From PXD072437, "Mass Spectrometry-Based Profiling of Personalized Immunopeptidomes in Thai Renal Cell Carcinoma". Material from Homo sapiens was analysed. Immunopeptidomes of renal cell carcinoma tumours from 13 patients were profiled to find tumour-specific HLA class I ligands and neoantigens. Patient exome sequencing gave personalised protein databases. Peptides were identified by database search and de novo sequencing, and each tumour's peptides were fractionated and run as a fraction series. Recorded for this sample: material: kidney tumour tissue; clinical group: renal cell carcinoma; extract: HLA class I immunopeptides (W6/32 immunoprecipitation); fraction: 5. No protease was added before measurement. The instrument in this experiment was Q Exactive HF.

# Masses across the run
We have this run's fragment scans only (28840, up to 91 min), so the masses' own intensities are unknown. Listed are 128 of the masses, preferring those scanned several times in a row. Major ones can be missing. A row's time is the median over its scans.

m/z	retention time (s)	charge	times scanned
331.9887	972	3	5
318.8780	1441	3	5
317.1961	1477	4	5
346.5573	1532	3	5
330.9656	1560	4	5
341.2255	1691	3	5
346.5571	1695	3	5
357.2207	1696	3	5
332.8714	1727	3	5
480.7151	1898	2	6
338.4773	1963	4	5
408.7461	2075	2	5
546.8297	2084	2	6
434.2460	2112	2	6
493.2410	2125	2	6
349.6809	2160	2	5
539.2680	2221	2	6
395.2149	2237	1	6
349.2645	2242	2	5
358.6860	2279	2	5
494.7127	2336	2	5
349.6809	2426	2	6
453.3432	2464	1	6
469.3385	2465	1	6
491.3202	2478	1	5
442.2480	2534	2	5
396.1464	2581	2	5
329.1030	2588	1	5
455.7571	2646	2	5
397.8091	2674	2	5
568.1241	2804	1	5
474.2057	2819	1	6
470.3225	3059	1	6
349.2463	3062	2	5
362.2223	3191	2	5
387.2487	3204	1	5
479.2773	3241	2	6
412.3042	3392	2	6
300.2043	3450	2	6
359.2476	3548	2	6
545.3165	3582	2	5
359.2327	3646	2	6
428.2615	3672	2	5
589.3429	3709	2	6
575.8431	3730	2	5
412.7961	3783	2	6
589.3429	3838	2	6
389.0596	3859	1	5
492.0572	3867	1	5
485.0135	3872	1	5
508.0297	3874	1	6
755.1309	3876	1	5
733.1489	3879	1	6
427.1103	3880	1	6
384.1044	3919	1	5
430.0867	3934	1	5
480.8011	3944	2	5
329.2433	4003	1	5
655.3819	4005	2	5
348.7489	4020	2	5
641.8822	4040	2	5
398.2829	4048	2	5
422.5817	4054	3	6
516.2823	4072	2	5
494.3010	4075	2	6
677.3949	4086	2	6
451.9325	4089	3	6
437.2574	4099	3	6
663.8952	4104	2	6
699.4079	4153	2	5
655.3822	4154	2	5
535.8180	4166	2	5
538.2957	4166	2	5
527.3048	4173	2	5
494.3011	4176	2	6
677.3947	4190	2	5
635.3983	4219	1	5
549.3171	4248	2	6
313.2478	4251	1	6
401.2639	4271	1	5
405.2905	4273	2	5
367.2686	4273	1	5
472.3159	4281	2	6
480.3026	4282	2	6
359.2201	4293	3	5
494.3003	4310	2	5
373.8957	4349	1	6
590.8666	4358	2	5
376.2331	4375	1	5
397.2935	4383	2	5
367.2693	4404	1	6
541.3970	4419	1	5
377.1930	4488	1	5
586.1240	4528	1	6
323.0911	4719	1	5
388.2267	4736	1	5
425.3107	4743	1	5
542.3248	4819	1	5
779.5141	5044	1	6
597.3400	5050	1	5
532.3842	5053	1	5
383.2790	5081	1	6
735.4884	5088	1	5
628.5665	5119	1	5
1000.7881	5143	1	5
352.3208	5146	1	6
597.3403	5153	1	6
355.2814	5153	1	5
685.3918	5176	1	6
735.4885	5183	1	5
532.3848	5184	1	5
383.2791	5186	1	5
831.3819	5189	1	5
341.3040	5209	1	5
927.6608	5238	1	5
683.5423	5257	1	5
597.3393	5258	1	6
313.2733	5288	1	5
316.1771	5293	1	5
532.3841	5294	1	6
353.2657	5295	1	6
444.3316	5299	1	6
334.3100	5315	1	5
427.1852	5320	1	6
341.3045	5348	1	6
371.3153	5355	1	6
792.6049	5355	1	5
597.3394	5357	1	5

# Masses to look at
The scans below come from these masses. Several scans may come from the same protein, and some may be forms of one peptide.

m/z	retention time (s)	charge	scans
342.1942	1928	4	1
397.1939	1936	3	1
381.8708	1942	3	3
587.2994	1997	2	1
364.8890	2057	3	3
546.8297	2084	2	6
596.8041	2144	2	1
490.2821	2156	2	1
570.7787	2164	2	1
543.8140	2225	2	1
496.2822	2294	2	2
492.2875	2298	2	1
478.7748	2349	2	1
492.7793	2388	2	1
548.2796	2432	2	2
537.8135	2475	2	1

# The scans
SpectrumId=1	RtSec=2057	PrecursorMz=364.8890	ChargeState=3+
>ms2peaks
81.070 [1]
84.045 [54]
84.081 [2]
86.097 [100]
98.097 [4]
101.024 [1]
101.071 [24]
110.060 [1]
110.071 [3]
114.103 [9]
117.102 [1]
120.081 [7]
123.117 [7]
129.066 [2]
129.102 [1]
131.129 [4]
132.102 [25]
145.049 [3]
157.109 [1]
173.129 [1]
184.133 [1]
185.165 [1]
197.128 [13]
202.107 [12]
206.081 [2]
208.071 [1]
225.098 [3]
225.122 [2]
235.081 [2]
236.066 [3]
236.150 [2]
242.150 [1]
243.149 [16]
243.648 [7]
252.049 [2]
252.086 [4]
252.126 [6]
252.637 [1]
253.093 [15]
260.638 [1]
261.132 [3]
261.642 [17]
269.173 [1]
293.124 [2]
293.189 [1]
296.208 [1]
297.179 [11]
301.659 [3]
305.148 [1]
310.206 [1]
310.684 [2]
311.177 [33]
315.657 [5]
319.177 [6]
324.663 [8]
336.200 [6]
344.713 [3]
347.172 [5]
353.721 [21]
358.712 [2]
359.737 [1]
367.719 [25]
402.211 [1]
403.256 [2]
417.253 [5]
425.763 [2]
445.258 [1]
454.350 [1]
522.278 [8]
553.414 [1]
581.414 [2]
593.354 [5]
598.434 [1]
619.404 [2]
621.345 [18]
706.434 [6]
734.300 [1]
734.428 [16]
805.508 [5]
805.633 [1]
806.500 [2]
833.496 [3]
Interpreted peaks: y1 at 132.102, b2 at 253.093, b4 at 522.278, b4(2+) at 261.642, b5 at 621.345, b5(2+) at 311.177, b6 at 734.428, b6(2+) at 367.719, b7 at 833.496, b7(2+) at 417.253, y2-18 at 242.150, b2-18 at 235.081, b4-18(2+) at 252.637, b6-18(2+) at 358.712, a2 at 225.098, a5 at 593.354, a6 at 706.434, a7 at 805.508, immonium Q-17 at 84.045, immonium L/I at 86.097, immonium Q at 101.071, immonium H at 110.071
First choice: DHIRVIVQL (confidence 99%)
Source protein: Protein zer-1 homolog (ZER1, Q7Z7L7)

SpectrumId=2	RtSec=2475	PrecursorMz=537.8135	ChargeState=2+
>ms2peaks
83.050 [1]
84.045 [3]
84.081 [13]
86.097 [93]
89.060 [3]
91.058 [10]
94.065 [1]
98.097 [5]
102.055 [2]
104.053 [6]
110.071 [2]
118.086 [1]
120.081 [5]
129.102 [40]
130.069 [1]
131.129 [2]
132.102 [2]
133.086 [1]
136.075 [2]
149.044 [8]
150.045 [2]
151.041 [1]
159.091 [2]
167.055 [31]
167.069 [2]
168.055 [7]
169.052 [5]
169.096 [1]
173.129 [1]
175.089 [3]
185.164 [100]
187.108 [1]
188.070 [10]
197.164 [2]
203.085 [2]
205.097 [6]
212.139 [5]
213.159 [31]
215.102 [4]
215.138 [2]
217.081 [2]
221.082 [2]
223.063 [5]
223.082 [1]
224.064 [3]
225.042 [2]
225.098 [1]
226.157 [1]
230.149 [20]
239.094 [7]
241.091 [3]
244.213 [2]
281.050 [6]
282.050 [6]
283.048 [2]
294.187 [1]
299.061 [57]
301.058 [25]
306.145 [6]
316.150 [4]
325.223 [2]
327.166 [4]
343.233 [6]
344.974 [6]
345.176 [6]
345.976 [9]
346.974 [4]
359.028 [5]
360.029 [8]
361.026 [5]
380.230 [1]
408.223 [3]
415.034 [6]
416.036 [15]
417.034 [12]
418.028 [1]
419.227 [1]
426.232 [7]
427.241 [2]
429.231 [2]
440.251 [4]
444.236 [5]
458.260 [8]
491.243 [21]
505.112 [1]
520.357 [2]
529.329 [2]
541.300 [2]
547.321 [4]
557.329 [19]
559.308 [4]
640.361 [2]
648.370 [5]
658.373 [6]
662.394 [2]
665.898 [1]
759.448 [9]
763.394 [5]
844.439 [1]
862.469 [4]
Interpreted peaks: y1 at 205.097, y2 at 306.145, y3 at 419.227, y4 at 547.321, y5 at 648.370, y6 at 763.394, y7 at 862.469, b2 at 213.159, a2 at 185.164, internal VDT at 316.150, internal TKI-18 at 325.223, internal DTK-18 at 327.166, internal TKI at 343.233, internal DTK at 345.176, internal IVDT at 429.231, internal DTKI at 458.260, immonium K-17 at 84.081, immonium L/I at 86.097, immonium W at 159.091
First choice: VIVDTKITW (confidence 99%)
Source protein: Prolow-density lipoprotein receptor-related protein 1 (LRP1, Q07954)

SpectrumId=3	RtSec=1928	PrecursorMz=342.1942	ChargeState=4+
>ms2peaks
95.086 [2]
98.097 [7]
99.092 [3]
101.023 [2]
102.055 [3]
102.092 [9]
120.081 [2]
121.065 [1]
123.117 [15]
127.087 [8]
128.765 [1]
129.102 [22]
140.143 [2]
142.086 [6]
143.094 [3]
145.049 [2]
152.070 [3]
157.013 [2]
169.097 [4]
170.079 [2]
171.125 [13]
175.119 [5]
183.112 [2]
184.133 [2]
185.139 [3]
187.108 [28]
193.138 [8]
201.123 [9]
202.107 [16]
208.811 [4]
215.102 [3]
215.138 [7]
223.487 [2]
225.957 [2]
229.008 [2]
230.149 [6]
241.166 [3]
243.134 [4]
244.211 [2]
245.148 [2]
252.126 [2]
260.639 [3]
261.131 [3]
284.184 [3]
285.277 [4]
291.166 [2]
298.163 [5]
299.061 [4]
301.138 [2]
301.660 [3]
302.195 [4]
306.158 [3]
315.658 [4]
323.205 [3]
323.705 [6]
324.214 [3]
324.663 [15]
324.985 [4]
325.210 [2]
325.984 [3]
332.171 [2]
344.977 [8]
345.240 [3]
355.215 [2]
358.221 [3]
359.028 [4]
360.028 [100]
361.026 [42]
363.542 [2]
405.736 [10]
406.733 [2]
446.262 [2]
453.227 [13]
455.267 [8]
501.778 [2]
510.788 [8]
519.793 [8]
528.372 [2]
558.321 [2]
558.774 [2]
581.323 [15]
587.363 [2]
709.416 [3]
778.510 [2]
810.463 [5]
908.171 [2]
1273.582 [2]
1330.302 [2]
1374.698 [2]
Interpreted peaks: y1 at 175.119, y2 at 306.158, y3 at 453.227, y4 at 581.323, y4(2+) at 291.166, y5 at 709.416, y5(2+) at 355.215, y6 at 810.463, y6(2+) at 405.736, y7(2+) at 455.267, y8(2+) at 519.793, b2 at 215.102, y7-18(2+) at 446.262, y8-18(2+) at 510.788, a2 at 187.108, immonium E at 102.055, immonium F at 120.081
First choice: DVLEVTKKFMR (confidence 99%)
Source protein: Eukaryotic initiation factor 4A-I (EIF4A1, P60842) (or a close relative)

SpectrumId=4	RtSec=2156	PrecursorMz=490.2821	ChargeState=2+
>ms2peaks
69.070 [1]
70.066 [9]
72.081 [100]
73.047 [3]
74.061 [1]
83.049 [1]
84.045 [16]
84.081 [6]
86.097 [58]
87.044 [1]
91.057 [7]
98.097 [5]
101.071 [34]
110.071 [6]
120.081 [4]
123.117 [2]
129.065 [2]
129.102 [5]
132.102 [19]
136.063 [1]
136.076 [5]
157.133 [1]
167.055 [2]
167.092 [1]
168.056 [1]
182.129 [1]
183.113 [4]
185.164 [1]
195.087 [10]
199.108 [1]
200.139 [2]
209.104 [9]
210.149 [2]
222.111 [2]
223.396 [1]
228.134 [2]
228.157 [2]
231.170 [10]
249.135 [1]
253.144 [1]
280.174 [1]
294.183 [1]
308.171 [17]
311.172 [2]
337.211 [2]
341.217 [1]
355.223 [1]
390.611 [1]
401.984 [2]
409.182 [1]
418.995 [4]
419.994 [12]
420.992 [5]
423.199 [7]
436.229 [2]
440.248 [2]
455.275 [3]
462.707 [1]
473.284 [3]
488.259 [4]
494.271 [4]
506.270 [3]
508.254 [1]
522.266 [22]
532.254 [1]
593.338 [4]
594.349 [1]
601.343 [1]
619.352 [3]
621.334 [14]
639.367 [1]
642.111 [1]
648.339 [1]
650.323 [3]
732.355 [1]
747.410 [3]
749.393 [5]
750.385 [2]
Interpreted peaks: y1 at 132.102, y2 at 231.170, b2 at 195.087, b3 at 308.171, b4 at 423.199, b5 at 522.266, b6 at 621.334, b6(2+) at 311.172, b7 at 749.393, y3-18 at 341.217, a2 at 167.092, a3 at 280.174, a5 at 494.271, a6 at 593.338, internal VQ-28 at 200.139, internal VQ at 228.134, immonium V at 72.081, immonium Q-17 at 84.045, immonium L/I at 86.097, immonium Q at 101.071, immonium H at 110.071
First choice: GHIDVVQVL (confidence 99%)
Source protein: Ankyrin repeat domain-containing protein 50 (ANKRD50, Q9ULJ7)

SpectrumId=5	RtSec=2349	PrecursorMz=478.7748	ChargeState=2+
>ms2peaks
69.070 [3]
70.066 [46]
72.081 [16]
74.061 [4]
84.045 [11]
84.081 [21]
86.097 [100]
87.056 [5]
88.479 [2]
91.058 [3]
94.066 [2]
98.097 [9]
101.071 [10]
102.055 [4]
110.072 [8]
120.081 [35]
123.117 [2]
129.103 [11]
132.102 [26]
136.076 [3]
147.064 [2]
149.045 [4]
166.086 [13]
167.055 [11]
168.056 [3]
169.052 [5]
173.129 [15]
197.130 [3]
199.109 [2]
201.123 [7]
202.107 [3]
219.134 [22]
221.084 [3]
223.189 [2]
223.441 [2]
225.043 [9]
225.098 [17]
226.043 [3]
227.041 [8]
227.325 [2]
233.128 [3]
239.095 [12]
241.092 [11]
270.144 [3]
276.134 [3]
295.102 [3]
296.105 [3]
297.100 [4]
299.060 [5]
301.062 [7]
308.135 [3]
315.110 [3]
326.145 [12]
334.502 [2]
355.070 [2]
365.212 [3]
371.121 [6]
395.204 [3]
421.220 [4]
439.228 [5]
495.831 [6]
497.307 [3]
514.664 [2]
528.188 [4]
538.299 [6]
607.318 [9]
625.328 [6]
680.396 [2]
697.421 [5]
Interpreted peaks: y1 at 132.102, y2 at 219.134, b2 at 225.098, b3 at 326.145, b4 at 439.228, b5 at 538.299, b6 at 625.328, y2-18 at 201.123, b3-18 at 308.135, b4-18 at 421.220, b6-18 at 607.318, immonium V at 72.081, immonium T at 74.061, immonium L/I at 86.097, immonium H at 110.072
First choice: SHTLVSLSL (confidence 99%)
Source protein: Protein zer-1 homolog (ZER1, Q7Z7L7)

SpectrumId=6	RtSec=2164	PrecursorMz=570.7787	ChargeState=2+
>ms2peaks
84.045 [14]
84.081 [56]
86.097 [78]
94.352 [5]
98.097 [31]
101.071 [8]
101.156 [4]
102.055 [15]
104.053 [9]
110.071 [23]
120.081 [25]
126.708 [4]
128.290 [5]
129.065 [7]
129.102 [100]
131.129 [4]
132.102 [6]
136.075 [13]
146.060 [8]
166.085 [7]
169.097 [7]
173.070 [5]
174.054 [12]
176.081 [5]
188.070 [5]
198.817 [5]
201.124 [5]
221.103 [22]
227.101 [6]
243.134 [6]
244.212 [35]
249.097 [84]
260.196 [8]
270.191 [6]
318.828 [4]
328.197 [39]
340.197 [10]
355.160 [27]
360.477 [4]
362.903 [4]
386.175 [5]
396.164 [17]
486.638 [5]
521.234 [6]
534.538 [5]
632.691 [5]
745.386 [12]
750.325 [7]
Interpreted peaks: y1 at 132.102, y2 at 260.196, y6 at 745.386, b2 at 249.097, b3 at 396.164, b6 at 750.325, a1 at 84.045, a2 at 221.103, internal PEQ at 355.160, immonium K-17 at 84.081, immonium L/I at 86.097, immonium Q at 101.071, immonium E at 102.055, immonium M at 104.053, immonium H at 110.071, immonium F at 120.081
First choice: [Gln->pyro-Glu]-QHFPEQMKL (confidence 60%)
Source protein: TATA box-binding protein-associated factor RNA polymerase I subunit B (TAF1B, Q53T94), if the peptide is right

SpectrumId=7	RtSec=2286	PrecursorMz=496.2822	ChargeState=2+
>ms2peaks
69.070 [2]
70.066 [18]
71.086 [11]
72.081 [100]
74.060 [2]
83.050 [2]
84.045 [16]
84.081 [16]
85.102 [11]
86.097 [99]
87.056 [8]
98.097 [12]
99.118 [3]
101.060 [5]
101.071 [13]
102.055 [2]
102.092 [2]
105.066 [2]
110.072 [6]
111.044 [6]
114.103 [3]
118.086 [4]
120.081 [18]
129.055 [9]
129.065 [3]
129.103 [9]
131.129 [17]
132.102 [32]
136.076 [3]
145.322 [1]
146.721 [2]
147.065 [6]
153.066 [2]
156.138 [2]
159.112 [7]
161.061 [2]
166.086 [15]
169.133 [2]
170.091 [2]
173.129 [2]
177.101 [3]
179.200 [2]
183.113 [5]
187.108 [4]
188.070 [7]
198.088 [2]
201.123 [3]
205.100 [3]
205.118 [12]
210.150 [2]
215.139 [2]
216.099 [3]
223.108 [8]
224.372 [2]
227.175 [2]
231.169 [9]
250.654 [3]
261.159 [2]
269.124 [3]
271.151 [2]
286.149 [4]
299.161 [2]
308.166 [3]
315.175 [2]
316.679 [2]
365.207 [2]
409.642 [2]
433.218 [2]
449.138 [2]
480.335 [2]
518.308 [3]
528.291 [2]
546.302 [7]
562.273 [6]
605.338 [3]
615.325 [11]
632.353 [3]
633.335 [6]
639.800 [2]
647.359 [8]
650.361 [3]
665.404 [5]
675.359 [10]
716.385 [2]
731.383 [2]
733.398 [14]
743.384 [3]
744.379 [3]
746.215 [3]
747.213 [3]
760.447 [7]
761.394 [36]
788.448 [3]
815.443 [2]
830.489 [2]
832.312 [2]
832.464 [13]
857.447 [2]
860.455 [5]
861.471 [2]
Interpreted peaks: y1 at 132.102, y2 at 231.169, b2 at 286.149, b3 at 433.218, b4 at 546.302, b5 at 633.335, b6 at 761.394, b7 at 860.455, b2-17 at 269.124, b4-18 at 528.291, b5-18 at 615.325, b5-18(2+) at 308.166, b6-18 at 743.384, a1 at 102.055, a4 at 518.308, a5 at 605.338, a6 at 733.398, a7 at 832.464, internal LS-28 at 173.129, internal LS-18 at 183.113, internal SQ-18 at 198.088, internal LS at 201.123, internal SQ at 216.099, internal FL at 261.159, immonium V at 72.081, immonium E-18 at 84.045, immonium L/I at 86.097, immonium Q at 101.071, immonium F at 120.081
First choice: ERFLSQVL (confidence 90%)
Source protein: V-type proton ATPase 116 kDa subunit a 3 (TCIRG1, Q13488)

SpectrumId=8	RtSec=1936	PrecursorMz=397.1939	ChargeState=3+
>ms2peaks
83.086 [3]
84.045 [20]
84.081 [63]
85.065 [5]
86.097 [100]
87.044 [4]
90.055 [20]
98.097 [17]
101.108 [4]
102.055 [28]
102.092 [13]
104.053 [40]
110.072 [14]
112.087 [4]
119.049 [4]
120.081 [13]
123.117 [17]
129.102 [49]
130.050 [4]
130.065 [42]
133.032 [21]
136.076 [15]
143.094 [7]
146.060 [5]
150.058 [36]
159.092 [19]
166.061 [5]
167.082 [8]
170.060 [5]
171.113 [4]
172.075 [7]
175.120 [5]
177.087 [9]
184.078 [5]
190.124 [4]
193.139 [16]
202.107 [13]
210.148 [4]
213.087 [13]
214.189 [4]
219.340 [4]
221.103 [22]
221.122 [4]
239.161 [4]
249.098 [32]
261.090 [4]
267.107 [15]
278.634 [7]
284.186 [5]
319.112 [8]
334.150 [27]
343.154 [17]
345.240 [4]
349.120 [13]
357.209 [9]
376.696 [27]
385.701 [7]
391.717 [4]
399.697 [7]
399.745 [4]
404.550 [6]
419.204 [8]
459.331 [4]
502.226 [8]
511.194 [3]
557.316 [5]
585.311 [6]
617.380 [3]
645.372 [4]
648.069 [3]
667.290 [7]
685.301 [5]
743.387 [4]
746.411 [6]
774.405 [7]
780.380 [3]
Interpreted peaks: y1 at 150.058, b2 at 267.107, b5 at 685.301, b5(2+) at 343.154, b6(2+) at 399.697, y2-18 at 261.090, b2-18 at 249.098, b4-18 at 511.194, b5-18 at 667.290, b5-18(2+) at 334.150, b6-18 at 780.380, a1 at 102.055, internal FDR at 419.204, immonium E-18 at 84.045, immonium L/I at 86.097, immonium M at 104.053, immonium H at 110.072, immonium R-17 at 112.087, immonium F at 120.081
First choice: EHFDRILEM (confidence 85%)
Source protein: Inositol polyphosphate 5-phosphatase K (INPP5K, Q9BT40)

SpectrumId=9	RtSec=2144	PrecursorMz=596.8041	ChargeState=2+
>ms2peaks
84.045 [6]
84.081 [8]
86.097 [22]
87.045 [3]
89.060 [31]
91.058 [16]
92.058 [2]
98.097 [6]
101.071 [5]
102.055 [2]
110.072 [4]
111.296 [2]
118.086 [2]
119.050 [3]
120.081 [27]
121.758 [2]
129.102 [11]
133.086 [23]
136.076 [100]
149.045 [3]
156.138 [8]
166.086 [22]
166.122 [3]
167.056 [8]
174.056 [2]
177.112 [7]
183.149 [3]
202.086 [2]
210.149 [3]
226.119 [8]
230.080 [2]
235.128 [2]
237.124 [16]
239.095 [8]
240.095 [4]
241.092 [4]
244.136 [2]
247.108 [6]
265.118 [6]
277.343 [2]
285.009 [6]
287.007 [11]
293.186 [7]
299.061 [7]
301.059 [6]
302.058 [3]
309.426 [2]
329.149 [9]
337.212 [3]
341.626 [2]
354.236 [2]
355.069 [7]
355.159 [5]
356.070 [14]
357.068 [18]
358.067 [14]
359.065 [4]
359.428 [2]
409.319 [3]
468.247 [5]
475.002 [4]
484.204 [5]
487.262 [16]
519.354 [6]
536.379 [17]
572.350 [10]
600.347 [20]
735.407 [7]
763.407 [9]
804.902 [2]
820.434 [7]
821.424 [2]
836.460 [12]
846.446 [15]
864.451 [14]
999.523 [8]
Interpreted peaks: y1 at 166.086, y2 at 329.149, b4 at 487.262, b4(2+) at 244.136, b5 at 600.347, b6 at 763.407, b7 at 864.451, b4-18(2+) at 235.128, b7-18 at 846.446, a5 at 572.350, a7 at 836.460, immonium Q-17 at 84.045, immonium L/I at 86.097, immonium Q at 101.071, immonium F at 120.081, immonium Y at 136.076
First choice: RTTQIYTYF (confidence 98%)
Source protein: Translocation protein SEC63 homolog (SEC63, Q9UGP8)

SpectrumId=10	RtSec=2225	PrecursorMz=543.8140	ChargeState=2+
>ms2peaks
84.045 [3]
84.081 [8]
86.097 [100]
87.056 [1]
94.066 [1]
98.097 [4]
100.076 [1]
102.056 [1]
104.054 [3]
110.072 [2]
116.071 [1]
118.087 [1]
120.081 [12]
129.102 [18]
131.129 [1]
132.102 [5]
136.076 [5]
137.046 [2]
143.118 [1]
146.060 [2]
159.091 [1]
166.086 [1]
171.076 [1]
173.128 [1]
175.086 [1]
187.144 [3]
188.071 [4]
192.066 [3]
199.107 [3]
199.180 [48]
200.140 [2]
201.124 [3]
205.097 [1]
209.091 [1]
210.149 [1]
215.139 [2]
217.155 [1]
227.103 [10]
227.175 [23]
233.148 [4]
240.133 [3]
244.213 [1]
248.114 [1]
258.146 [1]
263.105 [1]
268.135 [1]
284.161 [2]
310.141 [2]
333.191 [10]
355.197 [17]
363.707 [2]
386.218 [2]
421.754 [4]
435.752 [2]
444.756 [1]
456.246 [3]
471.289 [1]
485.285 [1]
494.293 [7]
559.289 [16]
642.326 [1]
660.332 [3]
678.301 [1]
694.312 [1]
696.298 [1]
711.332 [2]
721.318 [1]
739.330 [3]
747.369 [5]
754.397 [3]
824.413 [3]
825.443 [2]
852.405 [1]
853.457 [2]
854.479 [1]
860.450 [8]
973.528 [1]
Interpreted peaks: y1 at 205.097, y2 at 333.191, y4 at 559.289, y5 at 660.332, y6 at 747.369, y7 at 860.450, y8 at 973.528, b2 at 227.175, y5-18 at 642.326, a2 at 199.180, internal IS-28 at 173.128, internal TP at 199.107, internal IS at 201.124, internal PE-18 at 209.091, internal PE at 227.103, internal EK-18 at 240.133, internal EK at 258.146, internal PEK at 355.197, internal TPEK at 456.246, immonium E-18 at 84.045, immonium K-17 at 84.081, immonium L/I at 86.097, immonium E at 102.056, immonium W at 159.091
First choice: IIISTPEKW (confidence 98%)
Source protein: U5 small nuclear ribonucleoprotein 200 kDa helicase (SNRNP200, O75643)

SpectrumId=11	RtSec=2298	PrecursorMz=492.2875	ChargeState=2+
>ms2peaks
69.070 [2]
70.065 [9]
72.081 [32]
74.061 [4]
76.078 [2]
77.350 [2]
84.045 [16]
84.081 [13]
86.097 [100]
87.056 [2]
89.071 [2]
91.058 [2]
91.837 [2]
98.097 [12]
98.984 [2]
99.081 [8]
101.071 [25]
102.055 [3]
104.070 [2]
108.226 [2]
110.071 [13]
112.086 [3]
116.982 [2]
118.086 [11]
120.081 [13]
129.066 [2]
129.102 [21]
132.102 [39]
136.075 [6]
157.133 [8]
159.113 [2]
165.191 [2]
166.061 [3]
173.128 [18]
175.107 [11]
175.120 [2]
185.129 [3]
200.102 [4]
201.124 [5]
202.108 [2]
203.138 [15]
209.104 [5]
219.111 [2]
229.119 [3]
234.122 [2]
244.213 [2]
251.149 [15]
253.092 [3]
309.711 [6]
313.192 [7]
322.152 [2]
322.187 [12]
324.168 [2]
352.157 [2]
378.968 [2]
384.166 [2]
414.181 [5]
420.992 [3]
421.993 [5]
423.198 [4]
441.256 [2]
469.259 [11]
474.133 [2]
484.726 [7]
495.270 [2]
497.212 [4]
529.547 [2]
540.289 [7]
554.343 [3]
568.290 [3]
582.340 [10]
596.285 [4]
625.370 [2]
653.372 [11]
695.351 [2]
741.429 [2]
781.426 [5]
Interpreted peaks: y1 at 132.102, y2 at 203.138, b2 at 251.149, b3 at 322.187, b4 at 469.259, b5 at 582.340, b6 at 653.372, b7 at 781.426, y2-18 at 185.129, a5 at 554.343, internal AQ at 200.102, internal HA at 209.104, internal AF at 219.111, immonium Q-17 at 84.045, immonium L/I at 86.097, immonium Q at 101.071, immonium H at 110.071, immonium F at 120.081
First choice: LHAFIAQAL (confidence 99%)
Source protein: Constitutive coactivator of peroxisome proliferator-activated receptor gamma (FAM120B, Q96EK7)

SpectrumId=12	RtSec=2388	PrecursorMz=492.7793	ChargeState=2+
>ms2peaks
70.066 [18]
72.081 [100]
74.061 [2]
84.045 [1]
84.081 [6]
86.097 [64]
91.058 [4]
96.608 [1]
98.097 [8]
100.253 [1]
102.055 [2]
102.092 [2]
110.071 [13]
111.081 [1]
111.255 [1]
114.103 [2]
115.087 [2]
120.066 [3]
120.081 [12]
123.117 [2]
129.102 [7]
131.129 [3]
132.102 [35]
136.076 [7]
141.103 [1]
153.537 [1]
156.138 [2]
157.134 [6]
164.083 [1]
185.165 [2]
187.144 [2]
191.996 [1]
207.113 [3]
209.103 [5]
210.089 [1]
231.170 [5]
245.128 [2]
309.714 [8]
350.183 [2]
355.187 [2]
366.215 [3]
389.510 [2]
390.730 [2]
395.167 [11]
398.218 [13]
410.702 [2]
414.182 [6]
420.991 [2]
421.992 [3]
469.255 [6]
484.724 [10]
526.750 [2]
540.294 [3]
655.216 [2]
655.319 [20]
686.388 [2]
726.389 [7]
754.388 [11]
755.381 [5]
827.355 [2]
Interpreted peaks: y1 at 132.102, y2 at 231.170, b3 at 398.218, b4 at 469.255, b5 at 540.294, b6 at 655.319, b7 at 754.388, a7 at 726.389, internal HA at 209.103, internal HAAD at 395.167, immonium V at 72.081, immonium L/I at 86.097, immonium H at 110.071, immonium F at 120.081
First choice: FLHAADVVL (confidence 90%)
Source protein: Butyrophilin subfamily 2 member A2 (BTN2A2, Q8WVV5)

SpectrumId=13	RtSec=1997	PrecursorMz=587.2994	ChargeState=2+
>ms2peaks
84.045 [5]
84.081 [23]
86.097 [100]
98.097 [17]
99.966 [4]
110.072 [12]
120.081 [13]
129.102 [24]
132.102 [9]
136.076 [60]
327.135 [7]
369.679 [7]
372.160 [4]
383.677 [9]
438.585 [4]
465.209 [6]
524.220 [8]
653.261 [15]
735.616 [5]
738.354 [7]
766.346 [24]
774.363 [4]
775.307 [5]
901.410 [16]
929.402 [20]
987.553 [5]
Interpreted peaks: y1 at 132.102, b4 at 524.220, b5 at 653.261, b5(2+) at 327.135, b6 at 766.346, b6(2+) at 383.677, b7 at 929.402, b7(2+) at 465.209, a6 at 738.354, a7 at 901.410, immonium E-18 at 84.045, immonium L/I at 86.097, immonium H at 110.072, immonium Y at 136.076
First choice: HRDDELYIL (confidence 98%)
Source protein: Prolyl endopeptidase-like (PREPL, Q4J6C6)

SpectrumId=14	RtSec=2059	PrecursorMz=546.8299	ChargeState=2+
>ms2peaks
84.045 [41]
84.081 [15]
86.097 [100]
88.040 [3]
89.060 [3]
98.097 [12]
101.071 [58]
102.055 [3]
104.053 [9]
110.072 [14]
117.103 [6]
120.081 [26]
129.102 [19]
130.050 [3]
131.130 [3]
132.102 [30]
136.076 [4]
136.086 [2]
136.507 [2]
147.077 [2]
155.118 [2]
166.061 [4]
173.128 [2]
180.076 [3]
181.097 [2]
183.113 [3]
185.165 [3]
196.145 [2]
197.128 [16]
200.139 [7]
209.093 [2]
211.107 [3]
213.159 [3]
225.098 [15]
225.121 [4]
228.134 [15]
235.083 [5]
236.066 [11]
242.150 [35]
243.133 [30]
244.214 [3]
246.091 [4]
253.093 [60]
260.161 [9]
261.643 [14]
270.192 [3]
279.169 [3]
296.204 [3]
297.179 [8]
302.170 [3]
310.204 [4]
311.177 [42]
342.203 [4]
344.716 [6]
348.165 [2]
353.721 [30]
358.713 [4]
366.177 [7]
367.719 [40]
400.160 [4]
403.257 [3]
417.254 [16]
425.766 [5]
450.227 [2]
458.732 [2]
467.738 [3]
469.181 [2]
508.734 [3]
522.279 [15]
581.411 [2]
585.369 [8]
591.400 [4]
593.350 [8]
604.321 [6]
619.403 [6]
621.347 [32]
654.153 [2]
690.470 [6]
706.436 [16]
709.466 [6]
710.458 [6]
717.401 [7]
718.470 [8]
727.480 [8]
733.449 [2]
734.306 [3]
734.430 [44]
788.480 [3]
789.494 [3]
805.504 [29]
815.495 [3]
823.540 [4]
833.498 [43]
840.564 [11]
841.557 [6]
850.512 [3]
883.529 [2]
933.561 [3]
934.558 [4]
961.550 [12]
Same neutral mass as scan 1, at another charge and at about the same time. The peaks in common include scan 1's b4(2+), b5, b5(2+), b6, b6(2+), b7, b7(2+) and y1.
Interpreted peaks: y1 at 132.102, y2 at 260.161, y6 at 727.480, y7 at 840.564, b2 at 253.093, b3 at 366.177, b4 at 522.279, b4(2+) at 261.643, b5 at 621.347, b5(2+) at 311.177, b6 at 734.430, b6(2+) at 367.719, b7 at 833.498, b7(2+) at 417.254, b8 at 961.550, y2-18 at 242.150, y2-17 at 243.133, y3-17 at 342.203, y6-17 at 710.458, y7-17 at 823.540, b2-18 at 235.083, b3-18 at 348.165, b5-17 at 604.321, b5-18(2+) at 302.170, b6-17 at 717.401, b6-18(2+) at 358.713, b7-18 at 815.495, a1 at 88.040, a2 at 225.098, a5 at 593.350, a6 at 706.436, a7 at 805.504, a8 at 933.561, internal VI-28 at 185.165, internal VQ-28 at 200.139, internal VI at 213.159, internal VQ at 228.134, internal IR at 270.192, immonium Q-17 at 84.045, immonium L/I at 86.097, immonium Q at 101.071, immonium H at 110.072
First choice: DHIRVIVQL (confidence 99%)
Source protein: Protein zer-1 homolog (ZER1, Q7Z7L7)

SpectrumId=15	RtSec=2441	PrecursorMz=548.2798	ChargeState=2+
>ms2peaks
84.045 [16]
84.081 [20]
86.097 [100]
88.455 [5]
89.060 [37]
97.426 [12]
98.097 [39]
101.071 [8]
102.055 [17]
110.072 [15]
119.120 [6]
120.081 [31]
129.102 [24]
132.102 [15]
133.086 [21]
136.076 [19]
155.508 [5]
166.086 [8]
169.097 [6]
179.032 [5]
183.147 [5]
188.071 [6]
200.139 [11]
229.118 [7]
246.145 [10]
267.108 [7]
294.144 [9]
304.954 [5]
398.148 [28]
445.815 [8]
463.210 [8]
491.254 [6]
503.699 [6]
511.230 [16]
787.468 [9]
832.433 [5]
Interpreted peaks: y1 at 132.102, y2 at 246.145, b2 at 267.108, b3 at 398.148, b4 at 511.230, y2-17 at 229.118, a1 at 102.055, immonium E-18 at 84.045, immonium L/I at 86.097, immonium H at 110.072
First choice: EHMIPIENL (confidence 98%)
Source protein: Prolow-density lipoprotein receptor-related protein 1 (LRP1, Q07954)

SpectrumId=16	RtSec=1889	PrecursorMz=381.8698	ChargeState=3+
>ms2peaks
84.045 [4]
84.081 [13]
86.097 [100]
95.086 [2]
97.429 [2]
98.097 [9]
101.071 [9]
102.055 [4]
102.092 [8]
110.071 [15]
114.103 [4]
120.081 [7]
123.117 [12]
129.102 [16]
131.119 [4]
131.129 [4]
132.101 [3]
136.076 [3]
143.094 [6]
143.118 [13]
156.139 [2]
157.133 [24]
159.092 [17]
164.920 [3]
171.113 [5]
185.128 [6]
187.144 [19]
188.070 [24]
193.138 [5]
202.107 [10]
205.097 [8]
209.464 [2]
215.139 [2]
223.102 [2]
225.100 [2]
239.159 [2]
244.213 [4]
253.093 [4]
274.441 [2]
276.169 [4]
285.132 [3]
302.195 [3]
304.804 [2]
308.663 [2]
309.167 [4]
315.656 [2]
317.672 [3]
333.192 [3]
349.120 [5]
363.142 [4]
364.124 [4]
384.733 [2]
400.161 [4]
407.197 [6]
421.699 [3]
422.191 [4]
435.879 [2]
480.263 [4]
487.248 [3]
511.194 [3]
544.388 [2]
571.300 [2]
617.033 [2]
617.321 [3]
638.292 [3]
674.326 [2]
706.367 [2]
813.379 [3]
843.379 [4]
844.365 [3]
Interpreted peaks: y1 at 205.097, y2 at 333.192, y3 at 480.263, y4 at 617.321, y4(2+) at 309.167, y7(2+) at 487.248, b2 at 171.113, y6-17 at 843.379, y6-18(2+) at 421.699, y6-17(2+) at 422.191, a2 at 143.118, internal AL-28 at 157.133, internal AL at 185.128, internal DH-28 at 225.100, internal DH at 253.093, internal FK at 276.169, internal HF at 285.132, internal DHF at 400.161, immonium Q-17 at 84.045, immonium K-17 at 84.081, immonium L/I at 86.097, immonium Q at 101.071, immonium H at 110.071, immonium F at 120.081, immonium W at 159.092
First choice: VALQDHFKW (confidence 99%)
Source protein: Adaptin ear-binding coat-associated protein 2 (NECAP2, Q9NVZ3)

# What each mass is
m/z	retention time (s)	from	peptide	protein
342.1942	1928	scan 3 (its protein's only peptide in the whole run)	DVLEVTKKFMR	EIF4A1 (or a close relative) (rests on one peptide)
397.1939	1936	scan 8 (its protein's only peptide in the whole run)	EHFDRILEM	INPP5K (rests on one peptide)
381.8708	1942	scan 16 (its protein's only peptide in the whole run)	VALQDHFKW	NECAP2 (rests on one peptide)
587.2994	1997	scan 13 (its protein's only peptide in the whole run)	HRDDELYIL	PREPL (rests on one peptide)
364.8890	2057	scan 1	DHIRVIVQL	ZER1
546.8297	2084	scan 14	DHIRVIVQL	ZER1
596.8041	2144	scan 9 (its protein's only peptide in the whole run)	RTTQIYTYF	SEC63 (rests on one peptide)
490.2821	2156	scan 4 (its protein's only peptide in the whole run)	GHIDVVQVL	ANKRD50 (rests on one peptide)
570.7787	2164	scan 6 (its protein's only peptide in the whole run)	[Gln->pyro-Glu]-QHFPEQMKL (uncertain)	TAF1B, if the peptide is right (rests on one peptide)
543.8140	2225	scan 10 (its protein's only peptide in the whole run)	IIISTPEKW	SNRNP200 (rests on one peptide)
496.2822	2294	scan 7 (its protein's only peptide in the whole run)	ERFLSQVL	TCIRG1 (rests on one peptide)
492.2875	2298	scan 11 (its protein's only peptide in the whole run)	LHAFIAQAL	FAM120B (rests on one peptide)
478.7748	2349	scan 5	SHTLVSLSL	ZER1
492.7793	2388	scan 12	FLHAADVVL	BTN2A2
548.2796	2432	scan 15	EHMIPIENL	LRP1
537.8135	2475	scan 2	VIVDTKITW	LRP1

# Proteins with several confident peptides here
- Scans 1, 5 and 14: 2 peptides of Protein zer-1 homolog (ZER1, Q7Z7L7). These scans cover residues 128-136 and 237-245 of its 766 residues.
- Scans 2 and 15: 2 peptides of Prolow-density lipoprotein receptor-related protein 1 (LRP1, Q07954). These scans cover residues 550-558 and 3182-3190 of its 4544 residues.